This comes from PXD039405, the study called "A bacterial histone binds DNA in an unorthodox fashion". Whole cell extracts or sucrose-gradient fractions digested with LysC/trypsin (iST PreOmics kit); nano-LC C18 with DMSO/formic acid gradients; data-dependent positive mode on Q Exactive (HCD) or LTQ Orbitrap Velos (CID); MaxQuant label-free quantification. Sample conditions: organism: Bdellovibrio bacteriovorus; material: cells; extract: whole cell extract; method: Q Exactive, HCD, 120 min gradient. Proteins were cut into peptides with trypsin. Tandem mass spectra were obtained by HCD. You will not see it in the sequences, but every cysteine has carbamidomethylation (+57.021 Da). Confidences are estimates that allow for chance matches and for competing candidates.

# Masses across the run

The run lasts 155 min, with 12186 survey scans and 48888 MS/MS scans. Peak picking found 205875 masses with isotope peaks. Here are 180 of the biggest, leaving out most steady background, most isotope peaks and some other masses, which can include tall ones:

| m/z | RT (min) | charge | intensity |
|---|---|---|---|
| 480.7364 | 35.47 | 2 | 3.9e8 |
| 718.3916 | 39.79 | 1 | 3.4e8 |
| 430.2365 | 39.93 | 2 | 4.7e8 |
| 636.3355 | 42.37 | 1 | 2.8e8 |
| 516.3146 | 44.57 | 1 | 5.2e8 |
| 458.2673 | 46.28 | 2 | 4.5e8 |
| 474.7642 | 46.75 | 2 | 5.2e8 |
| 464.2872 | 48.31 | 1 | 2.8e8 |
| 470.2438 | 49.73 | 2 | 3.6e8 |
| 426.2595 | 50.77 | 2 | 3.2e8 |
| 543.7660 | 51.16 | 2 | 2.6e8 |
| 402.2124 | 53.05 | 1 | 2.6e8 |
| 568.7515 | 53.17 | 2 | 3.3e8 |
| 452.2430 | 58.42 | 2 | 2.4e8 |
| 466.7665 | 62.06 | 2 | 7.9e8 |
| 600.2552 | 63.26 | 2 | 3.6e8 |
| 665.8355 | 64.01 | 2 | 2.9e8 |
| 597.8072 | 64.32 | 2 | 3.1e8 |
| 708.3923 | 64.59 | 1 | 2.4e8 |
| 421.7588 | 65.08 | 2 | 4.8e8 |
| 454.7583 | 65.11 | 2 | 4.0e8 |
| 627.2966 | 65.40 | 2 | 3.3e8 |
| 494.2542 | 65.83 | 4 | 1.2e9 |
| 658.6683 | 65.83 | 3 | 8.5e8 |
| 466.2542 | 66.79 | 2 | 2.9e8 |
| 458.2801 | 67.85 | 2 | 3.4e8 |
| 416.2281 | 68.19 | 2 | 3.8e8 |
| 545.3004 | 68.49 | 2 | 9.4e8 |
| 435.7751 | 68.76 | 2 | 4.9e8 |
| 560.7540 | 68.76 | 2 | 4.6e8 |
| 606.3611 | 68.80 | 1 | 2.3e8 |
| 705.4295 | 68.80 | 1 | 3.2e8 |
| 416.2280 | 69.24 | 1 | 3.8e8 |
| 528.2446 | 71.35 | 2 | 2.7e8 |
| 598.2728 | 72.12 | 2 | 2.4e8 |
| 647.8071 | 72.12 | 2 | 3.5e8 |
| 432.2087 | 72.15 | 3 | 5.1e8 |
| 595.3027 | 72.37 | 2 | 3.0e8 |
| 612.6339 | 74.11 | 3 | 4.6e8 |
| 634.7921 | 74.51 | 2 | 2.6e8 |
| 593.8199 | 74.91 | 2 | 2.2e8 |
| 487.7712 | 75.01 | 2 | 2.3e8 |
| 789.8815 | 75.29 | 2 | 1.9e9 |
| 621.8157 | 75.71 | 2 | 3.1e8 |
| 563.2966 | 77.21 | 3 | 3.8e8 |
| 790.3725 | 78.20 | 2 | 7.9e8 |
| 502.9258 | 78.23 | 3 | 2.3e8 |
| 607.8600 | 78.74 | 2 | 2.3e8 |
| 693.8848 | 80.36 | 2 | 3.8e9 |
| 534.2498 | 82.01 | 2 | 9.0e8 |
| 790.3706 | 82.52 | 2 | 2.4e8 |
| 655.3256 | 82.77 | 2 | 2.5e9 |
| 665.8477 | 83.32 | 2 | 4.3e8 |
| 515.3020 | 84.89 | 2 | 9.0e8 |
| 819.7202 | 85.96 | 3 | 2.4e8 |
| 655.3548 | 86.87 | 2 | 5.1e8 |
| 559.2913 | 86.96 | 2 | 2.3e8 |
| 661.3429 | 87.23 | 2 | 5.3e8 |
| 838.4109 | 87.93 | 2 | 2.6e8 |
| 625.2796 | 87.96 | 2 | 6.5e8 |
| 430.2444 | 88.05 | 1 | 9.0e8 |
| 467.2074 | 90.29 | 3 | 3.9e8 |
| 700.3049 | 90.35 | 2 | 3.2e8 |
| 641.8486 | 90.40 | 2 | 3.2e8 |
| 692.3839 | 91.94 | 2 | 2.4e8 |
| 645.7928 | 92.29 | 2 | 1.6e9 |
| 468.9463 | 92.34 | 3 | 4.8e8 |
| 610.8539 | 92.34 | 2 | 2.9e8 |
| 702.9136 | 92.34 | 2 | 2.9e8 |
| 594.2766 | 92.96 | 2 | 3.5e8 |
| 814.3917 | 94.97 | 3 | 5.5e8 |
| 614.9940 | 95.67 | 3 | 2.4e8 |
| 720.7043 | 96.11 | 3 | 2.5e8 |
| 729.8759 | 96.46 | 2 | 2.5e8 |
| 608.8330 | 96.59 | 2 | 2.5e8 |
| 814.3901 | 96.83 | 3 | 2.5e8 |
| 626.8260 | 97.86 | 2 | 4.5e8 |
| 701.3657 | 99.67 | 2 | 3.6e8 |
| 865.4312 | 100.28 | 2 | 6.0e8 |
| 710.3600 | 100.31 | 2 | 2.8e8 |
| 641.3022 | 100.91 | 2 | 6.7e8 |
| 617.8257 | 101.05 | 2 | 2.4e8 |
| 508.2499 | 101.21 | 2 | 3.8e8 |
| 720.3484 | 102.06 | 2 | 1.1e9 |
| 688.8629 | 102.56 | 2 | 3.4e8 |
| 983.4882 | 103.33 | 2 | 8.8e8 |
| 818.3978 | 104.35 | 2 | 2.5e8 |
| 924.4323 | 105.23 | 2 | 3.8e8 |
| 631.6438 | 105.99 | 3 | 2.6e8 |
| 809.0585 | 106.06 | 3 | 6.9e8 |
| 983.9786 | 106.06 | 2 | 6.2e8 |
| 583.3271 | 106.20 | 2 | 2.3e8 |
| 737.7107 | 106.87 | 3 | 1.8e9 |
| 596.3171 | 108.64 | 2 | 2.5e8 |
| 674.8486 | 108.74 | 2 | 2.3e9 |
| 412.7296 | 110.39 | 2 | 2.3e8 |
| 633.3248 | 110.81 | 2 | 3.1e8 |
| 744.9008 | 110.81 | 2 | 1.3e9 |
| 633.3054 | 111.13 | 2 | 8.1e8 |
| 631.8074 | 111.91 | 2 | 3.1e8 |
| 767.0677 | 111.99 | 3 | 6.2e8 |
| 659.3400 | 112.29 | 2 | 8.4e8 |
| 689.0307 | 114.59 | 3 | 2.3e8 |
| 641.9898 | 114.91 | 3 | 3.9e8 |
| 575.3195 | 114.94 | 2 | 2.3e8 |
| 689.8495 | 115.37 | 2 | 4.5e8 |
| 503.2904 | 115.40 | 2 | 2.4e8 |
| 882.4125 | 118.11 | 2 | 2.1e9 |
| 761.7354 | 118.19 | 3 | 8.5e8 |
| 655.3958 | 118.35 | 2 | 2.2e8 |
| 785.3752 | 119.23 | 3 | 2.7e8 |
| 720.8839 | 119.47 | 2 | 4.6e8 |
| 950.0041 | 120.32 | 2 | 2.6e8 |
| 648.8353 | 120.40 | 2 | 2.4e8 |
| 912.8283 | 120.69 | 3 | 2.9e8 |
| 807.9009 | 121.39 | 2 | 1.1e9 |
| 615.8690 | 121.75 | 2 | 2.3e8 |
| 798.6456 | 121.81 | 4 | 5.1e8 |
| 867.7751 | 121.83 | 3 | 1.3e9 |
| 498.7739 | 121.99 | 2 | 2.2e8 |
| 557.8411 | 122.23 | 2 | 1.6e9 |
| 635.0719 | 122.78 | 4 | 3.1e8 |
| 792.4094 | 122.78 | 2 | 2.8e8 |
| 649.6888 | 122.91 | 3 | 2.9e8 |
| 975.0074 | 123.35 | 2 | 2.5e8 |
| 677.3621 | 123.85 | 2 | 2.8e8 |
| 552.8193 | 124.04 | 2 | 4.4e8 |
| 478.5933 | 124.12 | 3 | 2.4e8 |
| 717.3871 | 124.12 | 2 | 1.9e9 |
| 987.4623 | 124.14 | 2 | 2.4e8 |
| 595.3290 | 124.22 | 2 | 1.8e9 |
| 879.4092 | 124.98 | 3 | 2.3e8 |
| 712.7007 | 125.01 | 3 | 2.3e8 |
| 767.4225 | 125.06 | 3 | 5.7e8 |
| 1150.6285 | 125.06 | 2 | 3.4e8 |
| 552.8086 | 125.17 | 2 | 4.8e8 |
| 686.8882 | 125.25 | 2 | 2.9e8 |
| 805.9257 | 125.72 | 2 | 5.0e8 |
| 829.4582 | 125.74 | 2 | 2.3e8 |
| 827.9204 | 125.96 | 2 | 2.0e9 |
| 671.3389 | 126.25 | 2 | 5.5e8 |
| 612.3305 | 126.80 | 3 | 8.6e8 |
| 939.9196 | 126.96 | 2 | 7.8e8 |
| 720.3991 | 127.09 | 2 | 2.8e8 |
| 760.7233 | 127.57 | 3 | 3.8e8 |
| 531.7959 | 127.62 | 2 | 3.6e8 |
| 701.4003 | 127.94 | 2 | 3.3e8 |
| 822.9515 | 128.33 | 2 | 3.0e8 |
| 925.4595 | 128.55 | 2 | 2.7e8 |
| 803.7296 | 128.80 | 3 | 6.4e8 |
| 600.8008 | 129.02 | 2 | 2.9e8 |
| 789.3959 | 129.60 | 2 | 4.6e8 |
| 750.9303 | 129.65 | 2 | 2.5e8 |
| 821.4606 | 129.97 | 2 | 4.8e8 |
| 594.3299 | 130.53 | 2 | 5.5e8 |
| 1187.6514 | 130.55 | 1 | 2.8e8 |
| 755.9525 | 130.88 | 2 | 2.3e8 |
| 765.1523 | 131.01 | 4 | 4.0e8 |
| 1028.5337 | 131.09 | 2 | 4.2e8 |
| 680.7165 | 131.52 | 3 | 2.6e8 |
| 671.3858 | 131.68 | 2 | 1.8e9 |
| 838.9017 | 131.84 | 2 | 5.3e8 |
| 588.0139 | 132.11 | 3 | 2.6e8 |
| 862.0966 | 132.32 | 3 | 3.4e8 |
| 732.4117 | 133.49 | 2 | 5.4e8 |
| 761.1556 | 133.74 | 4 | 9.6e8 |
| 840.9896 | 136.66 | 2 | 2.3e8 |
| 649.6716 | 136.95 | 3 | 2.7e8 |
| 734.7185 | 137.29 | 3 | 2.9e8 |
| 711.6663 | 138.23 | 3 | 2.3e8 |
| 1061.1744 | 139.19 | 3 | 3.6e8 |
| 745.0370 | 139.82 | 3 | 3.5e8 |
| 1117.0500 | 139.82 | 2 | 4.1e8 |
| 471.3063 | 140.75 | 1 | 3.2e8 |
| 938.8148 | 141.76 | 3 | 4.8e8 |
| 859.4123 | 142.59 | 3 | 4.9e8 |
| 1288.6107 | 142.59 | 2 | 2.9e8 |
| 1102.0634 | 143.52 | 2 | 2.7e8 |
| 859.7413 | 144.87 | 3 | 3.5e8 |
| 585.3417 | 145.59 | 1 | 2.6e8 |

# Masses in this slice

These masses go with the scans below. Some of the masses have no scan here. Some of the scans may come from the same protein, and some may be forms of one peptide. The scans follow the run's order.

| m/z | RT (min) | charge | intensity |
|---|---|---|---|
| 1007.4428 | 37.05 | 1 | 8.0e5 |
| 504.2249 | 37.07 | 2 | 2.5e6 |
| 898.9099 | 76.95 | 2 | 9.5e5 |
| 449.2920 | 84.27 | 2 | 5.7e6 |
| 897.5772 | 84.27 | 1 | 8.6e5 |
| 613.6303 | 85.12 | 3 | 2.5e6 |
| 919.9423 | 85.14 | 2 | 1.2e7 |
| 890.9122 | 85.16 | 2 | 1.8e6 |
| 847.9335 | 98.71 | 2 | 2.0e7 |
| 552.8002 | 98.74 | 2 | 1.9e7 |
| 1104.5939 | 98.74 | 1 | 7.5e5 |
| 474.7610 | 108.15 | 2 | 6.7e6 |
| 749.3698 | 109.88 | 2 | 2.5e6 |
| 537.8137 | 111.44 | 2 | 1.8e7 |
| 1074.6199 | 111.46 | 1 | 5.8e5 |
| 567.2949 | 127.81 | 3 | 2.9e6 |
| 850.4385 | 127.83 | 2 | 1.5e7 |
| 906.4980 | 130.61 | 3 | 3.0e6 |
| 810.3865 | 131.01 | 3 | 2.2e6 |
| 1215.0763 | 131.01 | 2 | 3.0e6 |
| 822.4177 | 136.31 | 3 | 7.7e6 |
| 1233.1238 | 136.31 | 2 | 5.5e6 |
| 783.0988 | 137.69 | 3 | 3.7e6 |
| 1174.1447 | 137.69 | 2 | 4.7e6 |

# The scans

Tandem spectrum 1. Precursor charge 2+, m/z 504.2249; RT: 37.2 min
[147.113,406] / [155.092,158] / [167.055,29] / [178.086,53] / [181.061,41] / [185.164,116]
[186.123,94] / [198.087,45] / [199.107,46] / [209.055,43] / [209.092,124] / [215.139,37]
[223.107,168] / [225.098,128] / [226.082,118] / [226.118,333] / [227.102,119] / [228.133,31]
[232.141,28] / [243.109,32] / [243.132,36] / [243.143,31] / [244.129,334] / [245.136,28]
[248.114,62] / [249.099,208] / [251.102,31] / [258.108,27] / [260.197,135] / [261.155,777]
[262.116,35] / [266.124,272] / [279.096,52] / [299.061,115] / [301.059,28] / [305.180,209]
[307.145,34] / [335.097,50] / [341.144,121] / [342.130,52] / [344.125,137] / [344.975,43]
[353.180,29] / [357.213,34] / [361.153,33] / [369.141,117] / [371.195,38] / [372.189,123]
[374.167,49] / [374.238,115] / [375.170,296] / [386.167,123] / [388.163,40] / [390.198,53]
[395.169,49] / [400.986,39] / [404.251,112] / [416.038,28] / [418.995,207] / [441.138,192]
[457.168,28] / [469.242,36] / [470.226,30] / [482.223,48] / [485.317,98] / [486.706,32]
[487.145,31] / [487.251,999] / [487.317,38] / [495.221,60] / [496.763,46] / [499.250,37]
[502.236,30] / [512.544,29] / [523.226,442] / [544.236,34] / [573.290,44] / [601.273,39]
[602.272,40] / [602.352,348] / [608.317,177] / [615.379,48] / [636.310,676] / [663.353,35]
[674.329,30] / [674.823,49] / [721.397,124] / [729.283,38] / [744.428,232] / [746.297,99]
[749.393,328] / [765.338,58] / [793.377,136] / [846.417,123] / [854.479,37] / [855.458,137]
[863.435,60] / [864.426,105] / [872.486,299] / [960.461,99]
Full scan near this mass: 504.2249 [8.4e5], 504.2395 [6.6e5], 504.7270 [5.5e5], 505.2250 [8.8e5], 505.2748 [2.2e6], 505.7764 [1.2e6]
Best hit: QNYDPENK
P(correct): 99%
Not ruled out: none
Source protein: PotD protein (potD, Q6MN45)
Labelled peaks:
147.113  y1 +K
261.155  y2 +N
390.198  y3 +E
487.251  y4 +P
244.129  y4 2+
602.272  y5 +D
765.338  y6 +Y
243.109  b2 +QN
243.143  y2-H2O
372.189  y3-H2O
469.242  y4-H2O
470.226  y4-NH3
374.167  y6-H2O 2+
225.098  b2-H2O
226.082  b2-NH3
388.163  b3-H2O
729.283  b6-H2O
495.221  prec-H2O 2+
341.144  PEN internal
342.130  DPE internal

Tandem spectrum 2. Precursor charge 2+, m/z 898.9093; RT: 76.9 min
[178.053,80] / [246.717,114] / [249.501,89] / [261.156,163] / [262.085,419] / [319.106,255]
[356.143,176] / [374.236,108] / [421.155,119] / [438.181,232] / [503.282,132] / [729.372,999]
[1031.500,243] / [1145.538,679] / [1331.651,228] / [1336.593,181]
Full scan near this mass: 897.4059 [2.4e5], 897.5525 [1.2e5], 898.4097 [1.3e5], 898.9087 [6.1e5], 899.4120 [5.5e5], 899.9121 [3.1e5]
Best hit: M[Oxidation]NGFSVNSTNPEEINK
P(correct): 99%
Not ruled out: none
Source protein: PotD protein (potD, Q6MN45)
Labelled peaks:
261.156  y2 +NK
374.236  y3 +I
503.282  y4 +E
729.372  y6 +PE
1031.500  y9 +STN
1145.538  y10 +N
1331.651  y12 +SV
262.085  b2 +M[Oxidation]N
319.106  b3 +G
356.143  PEE internal

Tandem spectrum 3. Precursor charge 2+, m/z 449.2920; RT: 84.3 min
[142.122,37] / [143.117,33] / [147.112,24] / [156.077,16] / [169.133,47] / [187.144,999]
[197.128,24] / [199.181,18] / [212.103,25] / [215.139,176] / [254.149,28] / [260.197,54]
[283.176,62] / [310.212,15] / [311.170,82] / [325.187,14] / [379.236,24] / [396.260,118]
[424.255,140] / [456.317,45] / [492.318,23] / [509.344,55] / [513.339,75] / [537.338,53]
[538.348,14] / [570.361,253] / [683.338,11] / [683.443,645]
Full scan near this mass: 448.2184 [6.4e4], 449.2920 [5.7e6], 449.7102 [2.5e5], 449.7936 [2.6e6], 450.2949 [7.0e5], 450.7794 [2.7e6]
Best hit: TILGGPVLK
P(correct): 99%
Not ruled out: none
Source protein: PotD protein (potD, Q6MN45)
Labelled peaks:
147.112  y1 +K
260.197  y2 +L
456.317  y4 +PV
513.339  y5 +G
570.361  y6 +G
683.443  y7 +L
215.139  b2 +TI
197.128  b2-H2O
310.212  b3-H2O
424.255  b5-H2O
187.144  a2
212.103  GGP internal
254.149  GPV internal
311.170  GGPV internal
325.187  LGGP internal

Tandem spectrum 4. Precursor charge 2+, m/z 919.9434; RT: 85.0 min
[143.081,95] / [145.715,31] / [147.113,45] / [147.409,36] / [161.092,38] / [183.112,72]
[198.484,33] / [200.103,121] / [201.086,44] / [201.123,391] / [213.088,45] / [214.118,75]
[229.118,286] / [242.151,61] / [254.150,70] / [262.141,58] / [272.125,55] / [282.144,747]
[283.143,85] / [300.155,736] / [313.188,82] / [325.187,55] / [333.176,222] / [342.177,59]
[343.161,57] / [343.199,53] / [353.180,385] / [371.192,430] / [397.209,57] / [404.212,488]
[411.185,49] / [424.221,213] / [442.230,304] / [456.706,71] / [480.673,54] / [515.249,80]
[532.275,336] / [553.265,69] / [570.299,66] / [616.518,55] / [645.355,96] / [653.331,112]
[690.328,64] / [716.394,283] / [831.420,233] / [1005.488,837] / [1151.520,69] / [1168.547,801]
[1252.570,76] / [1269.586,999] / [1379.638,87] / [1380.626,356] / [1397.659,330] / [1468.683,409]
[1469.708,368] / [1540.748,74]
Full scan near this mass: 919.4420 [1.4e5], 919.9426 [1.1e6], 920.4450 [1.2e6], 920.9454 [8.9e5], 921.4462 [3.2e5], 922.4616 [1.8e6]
Best hit: EVAAAQTYSSDALQAADK
P(correct): 99%
Not ruled out: none
Source protein: PotD protein (potD, Q6MN45)
Labelled peaks:
147.113  y1 +K
262.141  y2 +D
333.176  y3 +A
404.212  y4 +A
532.275  y5 +Q
645.355  y6 +L
716.394  y7 +A
831.420  y8 +D
1005.488  y10 +SS
1168.547  y11 +Y
1269.586  y12 +T
1397.659  y13 +Q
1468.683  y14 +A
229.118  b2 +EV
300.155  b3 +A
371.192  b4 +A
442.230  b5 +A
515.249  y5-NH3
1151.520  y11-NH3
1252.570  y12-NH3
1379.638  y13-H2O
1380.626  y13-NH3
690.328  y13-H2O 2+
282.144  b3-H2O
353.180  b4-H2O
424.221  b5-H2O
553.265  b6-NH3
653.331  b7-H2O
201.123  a2
343.199  a4
143.081  AA internal
200.103  AQ internal
214.118  AAA internal
242.151  LQ internal
313.188  ALQ internal
342.177  AAAQ internal

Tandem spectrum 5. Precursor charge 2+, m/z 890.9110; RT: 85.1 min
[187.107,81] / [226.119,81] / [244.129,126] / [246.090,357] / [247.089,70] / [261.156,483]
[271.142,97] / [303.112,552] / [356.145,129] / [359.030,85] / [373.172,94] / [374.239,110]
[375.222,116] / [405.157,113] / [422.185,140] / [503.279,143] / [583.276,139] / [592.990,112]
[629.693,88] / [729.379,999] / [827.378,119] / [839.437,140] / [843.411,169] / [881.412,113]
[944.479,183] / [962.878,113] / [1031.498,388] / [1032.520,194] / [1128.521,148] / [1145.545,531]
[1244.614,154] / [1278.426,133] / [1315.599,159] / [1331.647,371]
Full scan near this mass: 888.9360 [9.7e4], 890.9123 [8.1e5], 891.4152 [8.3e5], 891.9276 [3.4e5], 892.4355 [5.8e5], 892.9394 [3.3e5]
Against scan 2, this peptide measures about 16.00 Da lighter. Recurring here: that scan's y2, y3, y4, y6, y9, y10 and y12. Moved by the same mass: that scan's b2 to 246.090, b3 to 303.112.
Best hit: MNGFSVNSTNPEEINK
P(correct): 99%
Not ruled out: none
Source protein: PotD protein (potD, Q6MN45)
Labelled peaks:
261.156  y2 +NK
374.239  y3 +I
503.279  y4 +E
729.379  y6 +PE
843.411  y7 +N
944.479  y8 +T
1031.498  y9 +S
1145.545  y10 +N
1244.614  y11 +V
1331.647  y12 +S
246.090  b2 +MN
303.112  b3 +G
244.129  y2-NH3
1128.521  y10-NH3
187.107  SV internal
356.145  PEE internal
583.276  PEEIN internal

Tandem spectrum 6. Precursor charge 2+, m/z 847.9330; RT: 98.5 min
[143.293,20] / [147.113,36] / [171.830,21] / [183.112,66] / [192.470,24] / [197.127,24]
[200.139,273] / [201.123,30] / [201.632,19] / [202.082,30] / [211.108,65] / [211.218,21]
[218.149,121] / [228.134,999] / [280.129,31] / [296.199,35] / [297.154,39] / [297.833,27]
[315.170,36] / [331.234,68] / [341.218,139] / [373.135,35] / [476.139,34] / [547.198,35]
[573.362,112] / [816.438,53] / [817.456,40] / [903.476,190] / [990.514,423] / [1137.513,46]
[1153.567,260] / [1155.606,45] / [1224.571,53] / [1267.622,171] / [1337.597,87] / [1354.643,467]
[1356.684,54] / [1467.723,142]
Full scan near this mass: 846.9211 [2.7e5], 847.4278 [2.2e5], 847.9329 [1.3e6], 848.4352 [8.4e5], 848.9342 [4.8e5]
Best hit: INISNYSSNEELLAK
P(correct): 99%
Not ruled out: none
Source protein: PotD protein (potD, Q6MN45)
Labelled peaks:
147.113  y1 +K
218.149  y2 +A
331.234  y3 +L
573.362  y5 +EL
816.438  y7 +NE
903.476  y8 +S
990.514  y9 +S
1153.567  y10 +Y
1267.622  y11 +N
1354.643  y12 +S
1467.723  y13 +I
228.134  b2 +IN
341.218  b3 +I
201.123  y2-NH3
211.108  b2-NH3
200.139  a2
202.082  SN internal
373.135  NEE internal

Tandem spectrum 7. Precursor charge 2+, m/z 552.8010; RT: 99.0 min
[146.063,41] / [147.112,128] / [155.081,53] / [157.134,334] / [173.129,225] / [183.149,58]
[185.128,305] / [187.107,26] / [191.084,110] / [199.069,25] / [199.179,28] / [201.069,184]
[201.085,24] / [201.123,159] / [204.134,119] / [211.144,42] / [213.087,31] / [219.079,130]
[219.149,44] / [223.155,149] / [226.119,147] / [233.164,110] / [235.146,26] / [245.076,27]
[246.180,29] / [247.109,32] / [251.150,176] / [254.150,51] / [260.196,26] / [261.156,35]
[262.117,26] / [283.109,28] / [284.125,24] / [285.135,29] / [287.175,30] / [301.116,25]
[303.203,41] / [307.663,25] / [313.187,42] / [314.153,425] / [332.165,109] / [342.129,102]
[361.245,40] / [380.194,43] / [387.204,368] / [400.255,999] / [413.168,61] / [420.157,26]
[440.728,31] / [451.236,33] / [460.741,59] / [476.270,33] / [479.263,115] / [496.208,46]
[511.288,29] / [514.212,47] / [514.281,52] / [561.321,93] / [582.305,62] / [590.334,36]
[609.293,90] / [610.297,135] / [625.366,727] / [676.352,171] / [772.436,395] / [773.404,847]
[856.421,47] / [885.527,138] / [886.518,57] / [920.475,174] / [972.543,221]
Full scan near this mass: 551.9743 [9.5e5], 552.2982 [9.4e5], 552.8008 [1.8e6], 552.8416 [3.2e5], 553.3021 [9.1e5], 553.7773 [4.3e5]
Best hit: ALFPDEATLK
P(correct): 95%
Not ruled out: none
Source protein: PotD protein (potD, Q6MN45)
Labelled peaks:
147.112  y1 +K
260.196  y2 +L
361.245  y3 +T
561.321  y5 +EA
676.352  y6 +D
773.404  y7 +P
387.204  y7 2+
920.475  y8 +F
460.741  y8 2+
185.128  b2 +AL
157.134  a2
342.129  PDE internal
413.168  PDEA internal
514.212  PDEAT internal
Apparently also in the isolation window: MSLFPQPGVK, 2+, precursor 552.30. Ions: b2 219.079, y2 246.180, y3 303.203, b3 332.165, y4 400.255, y6 625.366, y7 772.436

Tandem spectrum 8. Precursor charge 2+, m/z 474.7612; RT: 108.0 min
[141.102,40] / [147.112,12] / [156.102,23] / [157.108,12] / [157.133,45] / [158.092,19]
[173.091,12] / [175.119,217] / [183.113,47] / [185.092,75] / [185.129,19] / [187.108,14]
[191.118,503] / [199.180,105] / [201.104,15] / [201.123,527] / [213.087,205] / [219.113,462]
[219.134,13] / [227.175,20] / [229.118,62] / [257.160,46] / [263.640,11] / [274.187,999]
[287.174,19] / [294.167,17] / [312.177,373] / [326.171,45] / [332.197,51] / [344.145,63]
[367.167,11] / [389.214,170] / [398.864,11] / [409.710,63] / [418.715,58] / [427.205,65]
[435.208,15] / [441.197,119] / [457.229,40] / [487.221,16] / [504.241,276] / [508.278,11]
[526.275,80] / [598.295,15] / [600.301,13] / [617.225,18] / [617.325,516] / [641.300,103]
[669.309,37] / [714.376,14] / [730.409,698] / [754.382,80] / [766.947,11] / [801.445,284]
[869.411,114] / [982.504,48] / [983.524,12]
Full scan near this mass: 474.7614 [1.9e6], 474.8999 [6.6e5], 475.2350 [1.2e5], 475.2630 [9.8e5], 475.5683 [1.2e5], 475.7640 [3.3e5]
Best hit: FALLDDVR
P(correct): 99%
Not ruled out: none
Source protein: PotD protein (potD, Q6MN45)
Labelled peaks:
175.119  y1 +R
274.187  y2 +V
389.214  y3 +D
504.241  y4 +D
617.325  y5 +L
730.409  y6 +L
801.445  y7 +A
219.113  b2 +FA
332.197  b3 +L
157.108  y1-H2O
158.092  y1-NH3
257.160  y2-NH3
600.301  y5-NH3
201.104  b2-H2O
191.118  a2
157.133  AL-CO internal
185.129  AL internal
199.180  LL-CO internal
201.123  LD-CO internal
227.175  LL internal
229.118  LD internal
344.145  LDD internal
457.229  LLDD internal

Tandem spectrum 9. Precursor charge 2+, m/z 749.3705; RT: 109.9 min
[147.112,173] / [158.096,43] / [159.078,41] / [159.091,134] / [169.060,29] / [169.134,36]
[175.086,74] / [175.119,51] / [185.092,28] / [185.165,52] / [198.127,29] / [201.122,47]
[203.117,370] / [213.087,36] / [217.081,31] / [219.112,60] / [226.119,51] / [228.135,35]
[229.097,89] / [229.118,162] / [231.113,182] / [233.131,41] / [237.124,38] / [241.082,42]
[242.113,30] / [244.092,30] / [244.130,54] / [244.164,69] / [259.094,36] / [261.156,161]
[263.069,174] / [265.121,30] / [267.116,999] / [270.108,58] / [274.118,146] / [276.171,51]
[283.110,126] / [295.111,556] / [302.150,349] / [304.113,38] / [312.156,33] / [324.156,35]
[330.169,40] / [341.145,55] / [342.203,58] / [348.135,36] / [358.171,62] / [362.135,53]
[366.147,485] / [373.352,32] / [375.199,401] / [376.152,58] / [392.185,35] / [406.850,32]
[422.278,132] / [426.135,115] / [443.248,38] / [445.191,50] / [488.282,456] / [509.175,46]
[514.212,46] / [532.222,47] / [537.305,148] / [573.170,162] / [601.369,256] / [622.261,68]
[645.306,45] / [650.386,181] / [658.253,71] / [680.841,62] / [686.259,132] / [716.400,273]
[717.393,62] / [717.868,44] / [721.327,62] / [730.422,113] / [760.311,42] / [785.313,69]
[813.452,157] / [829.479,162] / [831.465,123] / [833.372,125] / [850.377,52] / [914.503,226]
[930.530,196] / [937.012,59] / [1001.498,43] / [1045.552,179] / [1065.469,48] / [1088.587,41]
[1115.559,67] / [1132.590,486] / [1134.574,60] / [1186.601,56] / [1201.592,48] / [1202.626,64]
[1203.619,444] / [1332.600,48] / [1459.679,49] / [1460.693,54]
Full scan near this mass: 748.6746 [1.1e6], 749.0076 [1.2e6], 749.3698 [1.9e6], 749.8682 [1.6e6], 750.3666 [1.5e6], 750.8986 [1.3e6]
Best hit: M[Oxidation]FASDTIDILNNK
P(correct): 90%
Not ruled out: none
Source protein: PotD protein (potD, Q6MN45)
Labelled peaks:
147.112  y1 +K
261.156  y2 +N
375.199  y3 +N
488.282  y4 +L
601.369  y5 +I
716.400  y6 +D
829.479  y7 +I
930.530  y8 +T
1045.552  y9 +D
1132.590  y10 +S
1203.619  y11 +A
295.111  b2 +M[Oxidation]F
366.147  b3 +A
244.130  y2-NH3
358.171  y3-NH3
1115.559  y10-NH3
1186.601  y11-NH3
231.113  b2-CH4SO
302.150  b3-CH4SO
348.135  b3-H2O
833.372  b8-CH4SO
267.116  a2
159.078  AS internal
201.122  ID-CO internal
217.081  DT internal
219.112  FA internal
228.135  LN internal
229.118  ID internal
304.113  SDT internal
342.203  IDI internal
443.248  TIDI internal
445.191  DTID internal

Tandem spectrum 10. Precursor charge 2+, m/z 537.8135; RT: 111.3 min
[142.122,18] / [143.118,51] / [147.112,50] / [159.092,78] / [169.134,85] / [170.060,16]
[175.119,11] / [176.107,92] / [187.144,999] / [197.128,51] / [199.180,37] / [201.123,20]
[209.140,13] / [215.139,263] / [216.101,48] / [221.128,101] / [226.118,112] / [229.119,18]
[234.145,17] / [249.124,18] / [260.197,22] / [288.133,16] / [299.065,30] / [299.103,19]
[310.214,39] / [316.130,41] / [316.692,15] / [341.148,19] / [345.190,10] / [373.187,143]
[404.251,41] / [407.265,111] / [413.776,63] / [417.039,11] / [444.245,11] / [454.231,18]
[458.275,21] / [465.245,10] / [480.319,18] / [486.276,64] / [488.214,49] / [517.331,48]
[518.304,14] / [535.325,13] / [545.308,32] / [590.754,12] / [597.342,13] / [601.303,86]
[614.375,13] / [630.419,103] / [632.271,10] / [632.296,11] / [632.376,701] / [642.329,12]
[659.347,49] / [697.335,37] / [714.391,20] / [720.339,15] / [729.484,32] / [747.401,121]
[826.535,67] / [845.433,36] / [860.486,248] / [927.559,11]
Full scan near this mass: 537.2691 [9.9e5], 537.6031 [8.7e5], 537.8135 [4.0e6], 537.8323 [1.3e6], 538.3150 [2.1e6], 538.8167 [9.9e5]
Best hit: TLIDPQFLK
P(correct): 99%
Not ruled out: none
Source protein: PotD protein (potD, Q6MN45)
Labelled peaks:
147.112  y1 +K
260.197  y2 +L
407.265  y3 +F
535.325  y4 +Q
632.376  y5 +P
316.692  y5 2+
747.401  y6 +D
860.486  y7 +I
215.139  b2 +TL
197.128  b2-H2O
310.214  b3-H2O
187.144  a2
201.123  ID-CO internal
226.118  PQ internal
229.119  ID internal
341.148  DPQ internal
373.187  PQF internal
454.231  IDPQ internal
488.214  DPQF internal
Apparently also in the isolation window: FTPVLIGISK, 2+, precursor 537.83. Ions: y2 234.145, b2 249.124, y4 404.251, y5 517.331, y6 630.419, y7 729.484, y8 826.535

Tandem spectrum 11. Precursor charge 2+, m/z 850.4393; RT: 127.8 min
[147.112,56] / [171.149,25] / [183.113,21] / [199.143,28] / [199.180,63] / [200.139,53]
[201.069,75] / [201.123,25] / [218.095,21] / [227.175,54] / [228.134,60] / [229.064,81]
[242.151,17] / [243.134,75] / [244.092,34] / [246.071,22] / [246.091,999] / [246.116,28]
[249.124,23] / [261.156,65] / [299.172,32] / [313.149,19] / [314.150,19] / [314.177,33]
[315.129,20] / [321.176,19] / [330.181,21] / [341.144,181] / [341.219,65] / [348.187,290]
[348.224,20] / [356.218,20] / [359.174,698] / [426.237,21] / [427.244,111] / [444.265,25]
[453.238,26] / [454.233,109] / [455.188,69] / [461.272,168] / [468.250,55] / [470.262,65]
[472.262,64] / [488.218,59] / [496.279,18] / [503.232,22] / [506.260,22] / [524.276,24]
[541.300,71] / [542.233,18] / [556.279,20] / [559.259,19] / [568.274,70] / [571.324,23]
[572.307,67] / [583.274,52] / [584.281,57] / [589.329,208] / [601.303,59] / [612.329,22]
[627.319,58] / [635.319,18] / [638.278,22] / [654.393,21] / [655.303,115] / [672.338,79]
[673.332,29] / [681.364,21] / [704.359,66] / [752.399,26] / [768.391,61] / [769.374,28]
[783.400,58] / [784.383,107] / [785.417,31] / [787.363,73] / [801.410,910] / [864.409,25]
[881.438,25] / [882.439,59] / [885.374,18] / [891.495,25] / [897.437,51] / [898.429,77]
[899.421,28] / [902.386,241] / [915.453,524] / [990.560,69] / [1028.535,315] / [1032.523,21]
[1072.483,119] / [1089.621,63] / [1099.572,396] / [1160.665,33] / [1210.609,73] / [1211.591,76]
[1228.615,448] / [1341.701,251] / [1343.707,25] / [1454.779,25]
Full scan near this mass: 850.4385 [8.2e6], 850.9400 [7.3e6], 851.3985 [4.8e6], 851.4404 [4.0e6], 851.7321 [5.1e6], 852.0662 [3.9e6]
Best hit: MNLLEALNPDQISNK
P(correct): 99%
Not ruled out: none
Source protein: PotD protein (potD, Q6MN45)
Labelled peaks:
147.112  y1 +K
261.156  y2 +N
348.187  y3 +S
461.272  y4 +I
589.329  y5 +Q
704.359  y6 +D
801.410  y7 +P
915.453  y8 +N
1028.535  y9 +L
1099.572  y10 +A
1228.615  y11 +E
1341.701  y12 +L
1454.779  y13 +L
246.091  b2 +MN
359.174  b3 +L
472.262  b4 +L
601.303  b5 +E
672.338  b6 +A
785.417  b7 +L
571.324  y5-H2O
572.307  y5-NH3
783.400  y7-H2O
784.383  y7-NH3
897.437  y8-H2O
898.429  y8-NH3
506.260  y9-NH3 2+
1210.609  y11-H2O
1211.591  y11-NH3
229.064  b2-NH3
768.391  b7-NH3
882.439  b8-NH3
218.095  a2
444.265  a4
183.113  IS-H2O internal
199.180  LL-CO internal
200.139  NL-CO internal
201.123  IS internal
227.175  LL internal
228.134  NL internal
242.151  QI internal
243.134  LE internal
244.092  DQ internal
299.172  ALN internal
341.144  PDQ internal
341.219  NLL internal
356.218  LLE internal
454.233  PDQI internal
455.188  NPDQ internal
470.262  NLLE internal
655.303  PDQISN internal
Apparently also in the isolation window: VVVNEAVVEQIAFGVK, 2+, precursor 850.98. Ions: b2 199.143, b5 541.300, y8 891.495, y9 990.560, y11 1160.665

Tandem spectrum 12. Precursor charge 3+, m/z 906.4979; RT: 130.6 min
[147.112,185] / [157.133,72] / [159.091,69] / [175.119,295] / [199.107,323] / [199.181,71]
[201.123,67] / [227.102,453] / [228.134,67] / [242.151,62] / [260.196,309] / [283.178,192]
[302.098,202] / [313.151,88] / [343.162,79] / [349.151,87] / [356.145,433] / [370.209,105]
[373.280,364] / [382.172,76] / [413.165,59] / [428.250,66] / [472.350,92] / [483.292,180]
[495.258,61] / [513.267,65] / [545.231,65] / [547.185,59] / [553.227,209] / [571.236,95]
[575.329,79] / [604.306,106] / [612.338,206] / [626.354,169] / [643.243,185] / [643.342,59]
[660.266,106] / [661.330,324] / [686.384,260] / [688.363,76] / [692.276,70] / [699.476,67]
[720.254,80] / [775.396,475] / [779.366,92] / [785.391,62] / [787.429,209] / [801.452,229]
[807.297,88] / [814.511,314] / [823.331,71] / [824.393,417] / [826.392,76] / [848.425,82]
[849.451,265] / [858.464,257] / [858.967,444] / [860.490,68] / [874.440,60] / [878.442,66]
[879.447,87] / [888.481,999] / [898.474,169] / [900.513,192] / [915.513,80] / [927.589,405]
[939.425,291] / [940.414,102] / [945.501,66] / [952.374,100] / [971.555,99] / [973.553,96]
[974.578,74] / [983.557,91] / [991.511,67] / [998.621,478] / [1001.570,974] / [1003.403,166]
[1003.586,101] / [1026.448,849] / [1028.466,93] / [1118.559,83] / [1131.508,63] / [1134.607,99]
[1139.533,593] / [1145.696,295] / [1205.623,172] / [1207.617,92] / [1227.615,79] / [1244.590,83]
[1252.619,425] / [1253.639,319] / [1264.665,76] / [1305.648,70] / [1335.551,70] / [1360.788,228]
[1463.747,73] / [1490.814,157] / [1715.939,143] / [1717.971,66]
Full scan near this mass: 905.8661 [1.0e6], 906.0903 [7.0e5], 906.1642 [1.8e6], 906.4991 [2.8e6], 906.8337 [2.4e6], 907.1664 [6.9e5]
Best hit: SPGKIEYIIPEEGGTFAIDNLVIIK picked at isotope +1
P(correct): 99%
Not ruled out: none
Source protein: PotD protein (potD, Q6MN45)
Labelled peaks:
147.112  y1 +K
260.196  y2 +I
373.280  y3 +I
472.350  y4 +V
699.476  y6 +NL
814.511  y7 +D
927.589  y8 +I
998.621  y9 +A
1145.696  y10 +F
1360.788  y13 +GGT
1715.939  y16 +PEE
858.464  y16 2+
971.555  y18 2+ +II
370.209  b4
483.292  b5 +I
242.151  b5 2+
612.338  b6 +E
775.396  b7 +Y
888.481  b8 +I
1001.570  b9 +I
849.451  y16-H2O 2+
983.557  b9-H2O
860.490  a8
283.178  PGK internal
343.162  IDN internal
356.145  PEE internal
413.165  PEEG internal
428.250  GKIE internal
571.236  PEEGGT internal
688.363  PGKIEY internal
858.967  y16 2+ isotope

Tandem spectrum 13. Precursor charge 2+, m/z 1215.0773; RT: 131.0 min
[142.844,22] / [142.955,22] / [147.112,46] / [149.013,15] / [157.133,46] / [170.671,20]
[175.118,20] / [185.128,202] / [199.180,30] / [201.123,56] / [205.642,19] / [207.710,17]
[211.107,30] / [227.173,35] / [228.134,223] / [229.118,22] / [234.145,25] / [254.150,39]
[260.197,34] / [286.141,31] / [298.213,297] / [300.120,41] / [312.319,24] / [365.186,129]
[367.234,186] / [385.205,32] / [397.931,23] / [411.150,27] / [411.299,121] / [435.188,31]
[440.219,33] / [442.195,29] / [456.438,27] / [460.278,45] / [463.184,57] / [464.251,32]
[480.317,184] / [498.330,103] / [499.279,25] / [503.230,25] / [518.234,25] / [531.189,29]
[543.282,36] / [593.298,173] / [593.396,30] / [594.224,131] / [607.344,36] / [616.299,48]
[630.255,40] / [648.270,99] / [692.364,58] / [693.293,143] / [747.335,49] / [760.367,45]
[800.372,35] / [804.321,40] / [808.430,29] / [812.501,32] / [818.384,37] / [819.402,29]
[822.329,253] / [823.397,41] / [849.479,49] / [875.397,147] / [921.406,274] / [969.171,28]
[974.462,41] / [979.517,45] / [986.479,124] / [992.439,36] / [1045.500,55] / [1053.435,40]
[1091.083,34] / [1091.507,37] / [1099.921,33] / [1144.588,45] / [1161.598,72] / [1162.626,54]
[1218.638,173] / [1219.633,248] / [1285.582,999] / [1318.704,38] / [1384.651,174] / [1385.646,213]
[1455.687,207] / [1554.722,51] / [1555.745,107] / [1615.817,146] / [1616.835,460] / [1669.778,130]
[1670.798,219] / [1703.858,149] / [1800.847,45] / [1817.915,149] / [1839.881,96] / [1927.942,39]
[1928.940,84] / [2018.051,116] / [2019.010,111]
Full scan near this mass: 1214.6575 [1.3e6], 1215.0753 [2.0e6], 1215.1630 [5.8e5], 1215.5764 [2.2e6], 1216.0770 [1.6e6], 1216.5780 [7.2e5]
Best hit: VQMGSSGIDVAVPSDYMVEVMSK
P(correct): 99%
Not ruled out: none
Source protein: PotD protein (potD, Q6MN45)
Labelled peaks:
147.112  y1 +K
234.145  y2 +S
365.186  y3 +M
464.251  y4 +V
593.298  y5 +E
692.364  y6 +V
823.397  y7 +M
986.479  y8 +Y
1285.582  y11 +PSD
1384.651  y12 +V
1455.687  y13 +A
1669.778  y15 +DV
1839.881  y17 +GI
228.134  b2 +VQ
503.230  b5 +MGS
760.367  b8 +SGI
875.397  b9 +D
974.462  b10 +V
1045.500  b11 +A
211.107  b2-NH3
630.255  b7-NH3
286.141  GID internal
300.120  PSD internal
367.234  VAVP internal
463.184  PSDY internal
594.224  PSDYM internal
693.293  PSDYMV internal
1385.646  y12 isotope
Apparently also in the isolation window: AILISINSPGGSVGPSQEIFAEIK, 2+, precursor 1214.16. Ions: b2 185.128, y2 260.197, b3 298.213, b4 411.299, y4 460.278, b5 498.330, y5 607.344, y11 1218.638

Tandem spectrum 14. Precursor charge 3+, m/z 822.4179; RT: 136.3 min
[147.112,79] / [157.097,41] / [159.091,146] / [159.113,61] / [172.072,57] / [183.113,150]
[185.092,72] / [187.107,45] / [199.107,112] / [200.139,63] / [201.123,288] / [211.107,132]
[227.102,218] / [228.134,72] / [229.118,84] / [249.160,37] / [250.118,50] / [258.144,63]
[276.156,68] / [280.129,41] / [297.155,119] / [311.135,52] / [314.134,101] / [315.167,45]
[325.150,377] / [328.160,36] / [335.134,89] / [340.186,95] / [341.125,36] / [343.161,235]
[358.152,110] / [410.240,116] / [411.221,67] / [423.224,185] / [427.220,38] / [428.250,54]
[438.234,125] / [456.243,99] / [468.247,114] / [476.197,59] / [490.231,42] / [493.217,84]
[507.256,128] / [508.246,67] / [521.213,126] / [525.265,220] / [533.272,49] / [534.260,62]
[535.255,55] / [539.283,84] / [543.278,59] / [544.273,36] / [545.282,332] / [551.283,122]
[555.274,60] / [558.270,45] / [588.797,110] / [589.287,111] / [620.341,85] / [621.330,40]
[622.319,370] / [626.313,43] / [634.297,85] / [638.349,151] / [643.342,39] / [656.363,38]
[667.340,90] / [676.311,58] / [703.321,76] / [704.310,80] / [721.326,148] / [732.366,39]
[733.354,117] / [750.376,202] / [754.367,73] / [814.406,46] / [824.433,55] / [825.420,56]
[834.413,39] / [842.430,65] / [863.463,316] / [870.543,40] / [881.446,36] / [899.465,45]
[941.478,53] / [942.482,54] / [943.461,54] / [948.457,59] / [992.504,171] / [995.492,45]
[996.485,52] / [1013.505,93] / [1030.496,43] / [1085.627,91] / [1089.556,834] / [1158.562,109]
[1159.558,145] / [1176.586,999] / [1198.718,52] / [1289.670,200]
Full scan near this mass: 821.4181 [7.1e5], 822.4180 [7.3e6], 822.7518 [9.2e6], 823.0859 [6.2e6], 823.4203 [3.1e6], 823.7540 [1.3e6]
Best hit: EVNLSIWGNYISPELQAQFEK
P(correct): 99%
Not ruled out: none
Source protein: PotD protein (potD, Q6MN45)
Labelled peaks:
147.112  y1 +K
276.156  y2 +E
423.224  y3 +F
551.283  y4 +Q
622.319  y5 +A
750.376  y6 +Q
863.463  y7 +L
992.504  y8 +E
1089.556  y9 +P
545.282  y9 2+
588.797  y10 2+ +S
229.118  b2 +EV
343.161  b3 +N
456.243  b4 +L
543.278  b5 +S
656.363  b6 +I
842.430  b7 +W
899.465  b8 +G
1013.505  b9 +N
1289.670  b11 +YI
258.144  y2-H2O
533.272  y4-H2O
534.260  y4-NH3
732.366  y6-H2O
733.354  y6-NH3
211.107  b2-H2O
325.150  b3-H2O
438.234  b4-H2O
525.265  b5-H2O
638.349  b6-H2O
824.433  b7-H2O
825.420  b7-NH3
881.446  b8-H2O
995.492  b9-H2O
996.485  b9-NH3
1158.562  b10-H2O
201.123  a2
315.167  a3
428.250  a4
157.097  SP-CO internal
172.072  GN internal
185.092  SP internal
199.107  PE-CO internal
200.139  NL-CO internal
227.102  PE internal
228.134  NL internal
314.134  SPE internal
328.160  QAQ internal
335.134  GNY internal
340.186  PEL internal
358.152  WGN internal
427.220  ISPE internal
468.247  PELQ internal
521.213  WGNY internal
539.283  PELQA internal
667.340  PELQAQ internal
159.091  imm. W
1159.558  b10-H2O isotope

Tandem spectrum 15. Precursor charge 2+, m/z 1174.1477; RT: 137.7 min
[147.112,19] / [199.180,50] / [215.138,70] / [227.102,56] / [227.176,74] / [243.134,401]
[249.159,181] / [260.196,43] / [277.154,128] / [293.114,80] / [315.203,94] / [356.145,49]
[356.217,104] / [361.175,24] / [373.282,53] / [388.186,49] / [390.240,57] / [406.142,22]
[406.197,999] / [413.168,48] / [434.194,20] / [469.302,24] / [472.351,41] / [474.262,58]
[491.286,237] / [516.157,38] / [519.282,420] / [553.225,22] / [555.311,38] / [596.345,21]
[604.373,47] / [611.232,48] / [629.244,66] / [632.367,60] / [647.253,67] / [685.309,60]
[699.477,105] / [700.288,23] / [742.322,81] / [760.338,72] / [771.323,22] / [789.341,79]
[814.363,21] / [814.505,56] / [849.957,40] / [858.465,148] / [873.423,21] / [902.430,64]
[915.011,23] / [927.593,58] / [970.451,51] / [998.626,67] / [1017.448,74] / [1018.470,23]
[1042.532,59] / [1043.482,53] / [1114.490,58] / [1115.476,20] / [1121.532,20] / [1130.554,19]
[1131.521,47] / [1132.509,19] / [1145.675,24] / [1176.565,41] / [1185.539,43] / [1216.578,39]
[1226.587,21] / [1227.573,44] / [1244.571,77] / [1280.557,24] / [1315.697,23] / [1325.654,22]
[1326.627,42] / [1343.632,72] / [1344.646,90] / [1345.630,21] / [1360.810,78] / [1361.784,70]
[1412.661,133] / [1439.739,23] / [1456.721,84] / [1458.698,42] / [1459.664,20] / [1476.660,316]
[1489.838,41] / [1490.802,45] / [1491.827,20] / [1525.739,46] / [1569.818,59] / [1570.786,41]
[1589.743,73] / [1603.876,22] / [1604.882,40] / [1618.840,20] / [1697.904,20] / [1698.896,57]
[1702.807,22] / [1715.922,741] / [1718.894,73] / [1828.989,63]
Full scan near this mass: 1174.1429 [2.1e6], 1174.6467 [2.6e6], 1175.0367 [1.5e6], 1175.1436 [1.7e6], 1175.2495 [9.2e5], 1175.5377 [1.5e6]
Best hit: IEYIIPEEGGTFAIDNLVIIK
P(correct): 99%
Not ruled out: none
Source protein: PotD protein (potD, Q6MN45)
Labelled peaks:
147.112  y1 +K
260.196  y2 +I
373.282  y3 +I
472.351  y4 +V
699.477  y6 +NL
814.505  y7 +D
927.593  y8 +I
998.626  y9 +A
1145.675  y10 +F
1360.810  y13 +GGT
1489.838  y14 +E
1715.922  y16 +PE
1828.989  y17 +I
915.011  y17 2+
243.134  b2 +IE
406.197  b3 +Y
519.282  b4 +I
632.367  b5 +I
858.465  b7 +PE
1697.904  y16-H2O
1698.896  y16-NH3
849.957  y16-NH3 2+
388.186  b3-H2O
215.138  a2
491.286  a4
604.373  a5
199.180  II-CO internal
227.102  PE internal
227.176  II internal
249.159  YI-CO internal
277.154  YI internal
293.114  EY internal
356.145  PEE internal
390.240  YII internal
413.168  PEEG internal

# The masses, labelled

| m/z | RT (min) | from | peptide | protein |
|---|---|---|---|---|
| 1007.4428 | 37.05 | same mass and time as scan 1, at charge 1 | QNYDPENK | potD |
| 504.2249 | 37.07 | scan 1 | QNYDPENK | potD |
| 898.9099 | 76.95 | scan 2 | M[Oxidation]NGFSVNSTNPEEINK | potD |
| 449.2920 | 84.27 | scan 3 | TILGGPVLK | potD |
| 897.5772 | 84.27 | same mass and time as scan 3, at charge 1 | TILGGPVLK | potD |
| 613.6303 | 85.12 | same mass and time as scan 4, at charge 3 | EVAAAQTYSSDALQAADK | potD |
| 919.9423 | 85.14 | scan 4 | EVAAAQTYSSDALQAADK | potD |
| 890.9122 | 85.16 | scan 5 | MNGFSVNSTNPEEINK | potD |
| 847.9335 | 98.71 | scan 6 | INISNYSSNEELLAK | potD |
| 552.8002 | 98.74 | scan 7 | ALFPDEATLK | potD |
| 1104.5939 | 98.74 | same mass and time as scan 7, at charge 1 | ALFPDEATLK | potD |
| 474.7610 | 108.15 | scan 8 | FALLDDVR | potD |
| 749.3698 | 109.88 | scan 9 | M[Oxidation]FASDTIDILNNK | potD |
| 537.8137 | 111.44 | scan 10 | TLIDPQFLK | potD |
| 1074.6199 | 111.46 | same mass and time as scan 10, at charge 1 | TLIDPQFLK | potD |
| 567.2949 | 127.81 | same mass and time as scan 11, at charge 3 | MNLLEALNPDQISNK | potD |
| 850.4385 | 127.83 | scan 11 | MNLLEALNPDQISNK | potD |
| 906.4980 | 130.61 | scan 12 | SPGKIEYIIPEEGGTFAIDNLVIIK picked at isotope +1 | potD |
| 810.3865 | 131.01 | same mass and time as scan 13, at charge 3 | VQMGSSGIDVAVPSDYMVEVMSK | potD |
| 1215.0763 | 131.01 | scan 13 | VQMGSSGIDVAVPSDYMVEVMSK | potD |
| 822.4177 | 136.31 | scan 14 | EVNLSIWGNYISPELQAQFEK | potD |
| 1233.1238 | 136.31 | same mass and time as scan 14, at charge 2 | EVNLSIWGNYISPELQAQFEK | potD |
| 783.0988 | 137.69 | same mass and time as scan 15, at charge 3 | IEYIIPEEGGTFAIDNLVIIK | potD |
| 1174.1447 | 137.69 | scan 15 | IEYIIPEEGGTFAIDNLVIIK | potD |

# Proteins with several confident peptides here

- Scans 1, 2, 3, 4, 5, 6, 7, 8, 9, 10, 11, 12, 13, 14 and 15: 14 peptides of PotD protein (potD, Q6MN45). These scans cover residues 26-46, 52-121, 160-167, 176-191, 205-260, 287-295 and 310-319 of its 344 residues.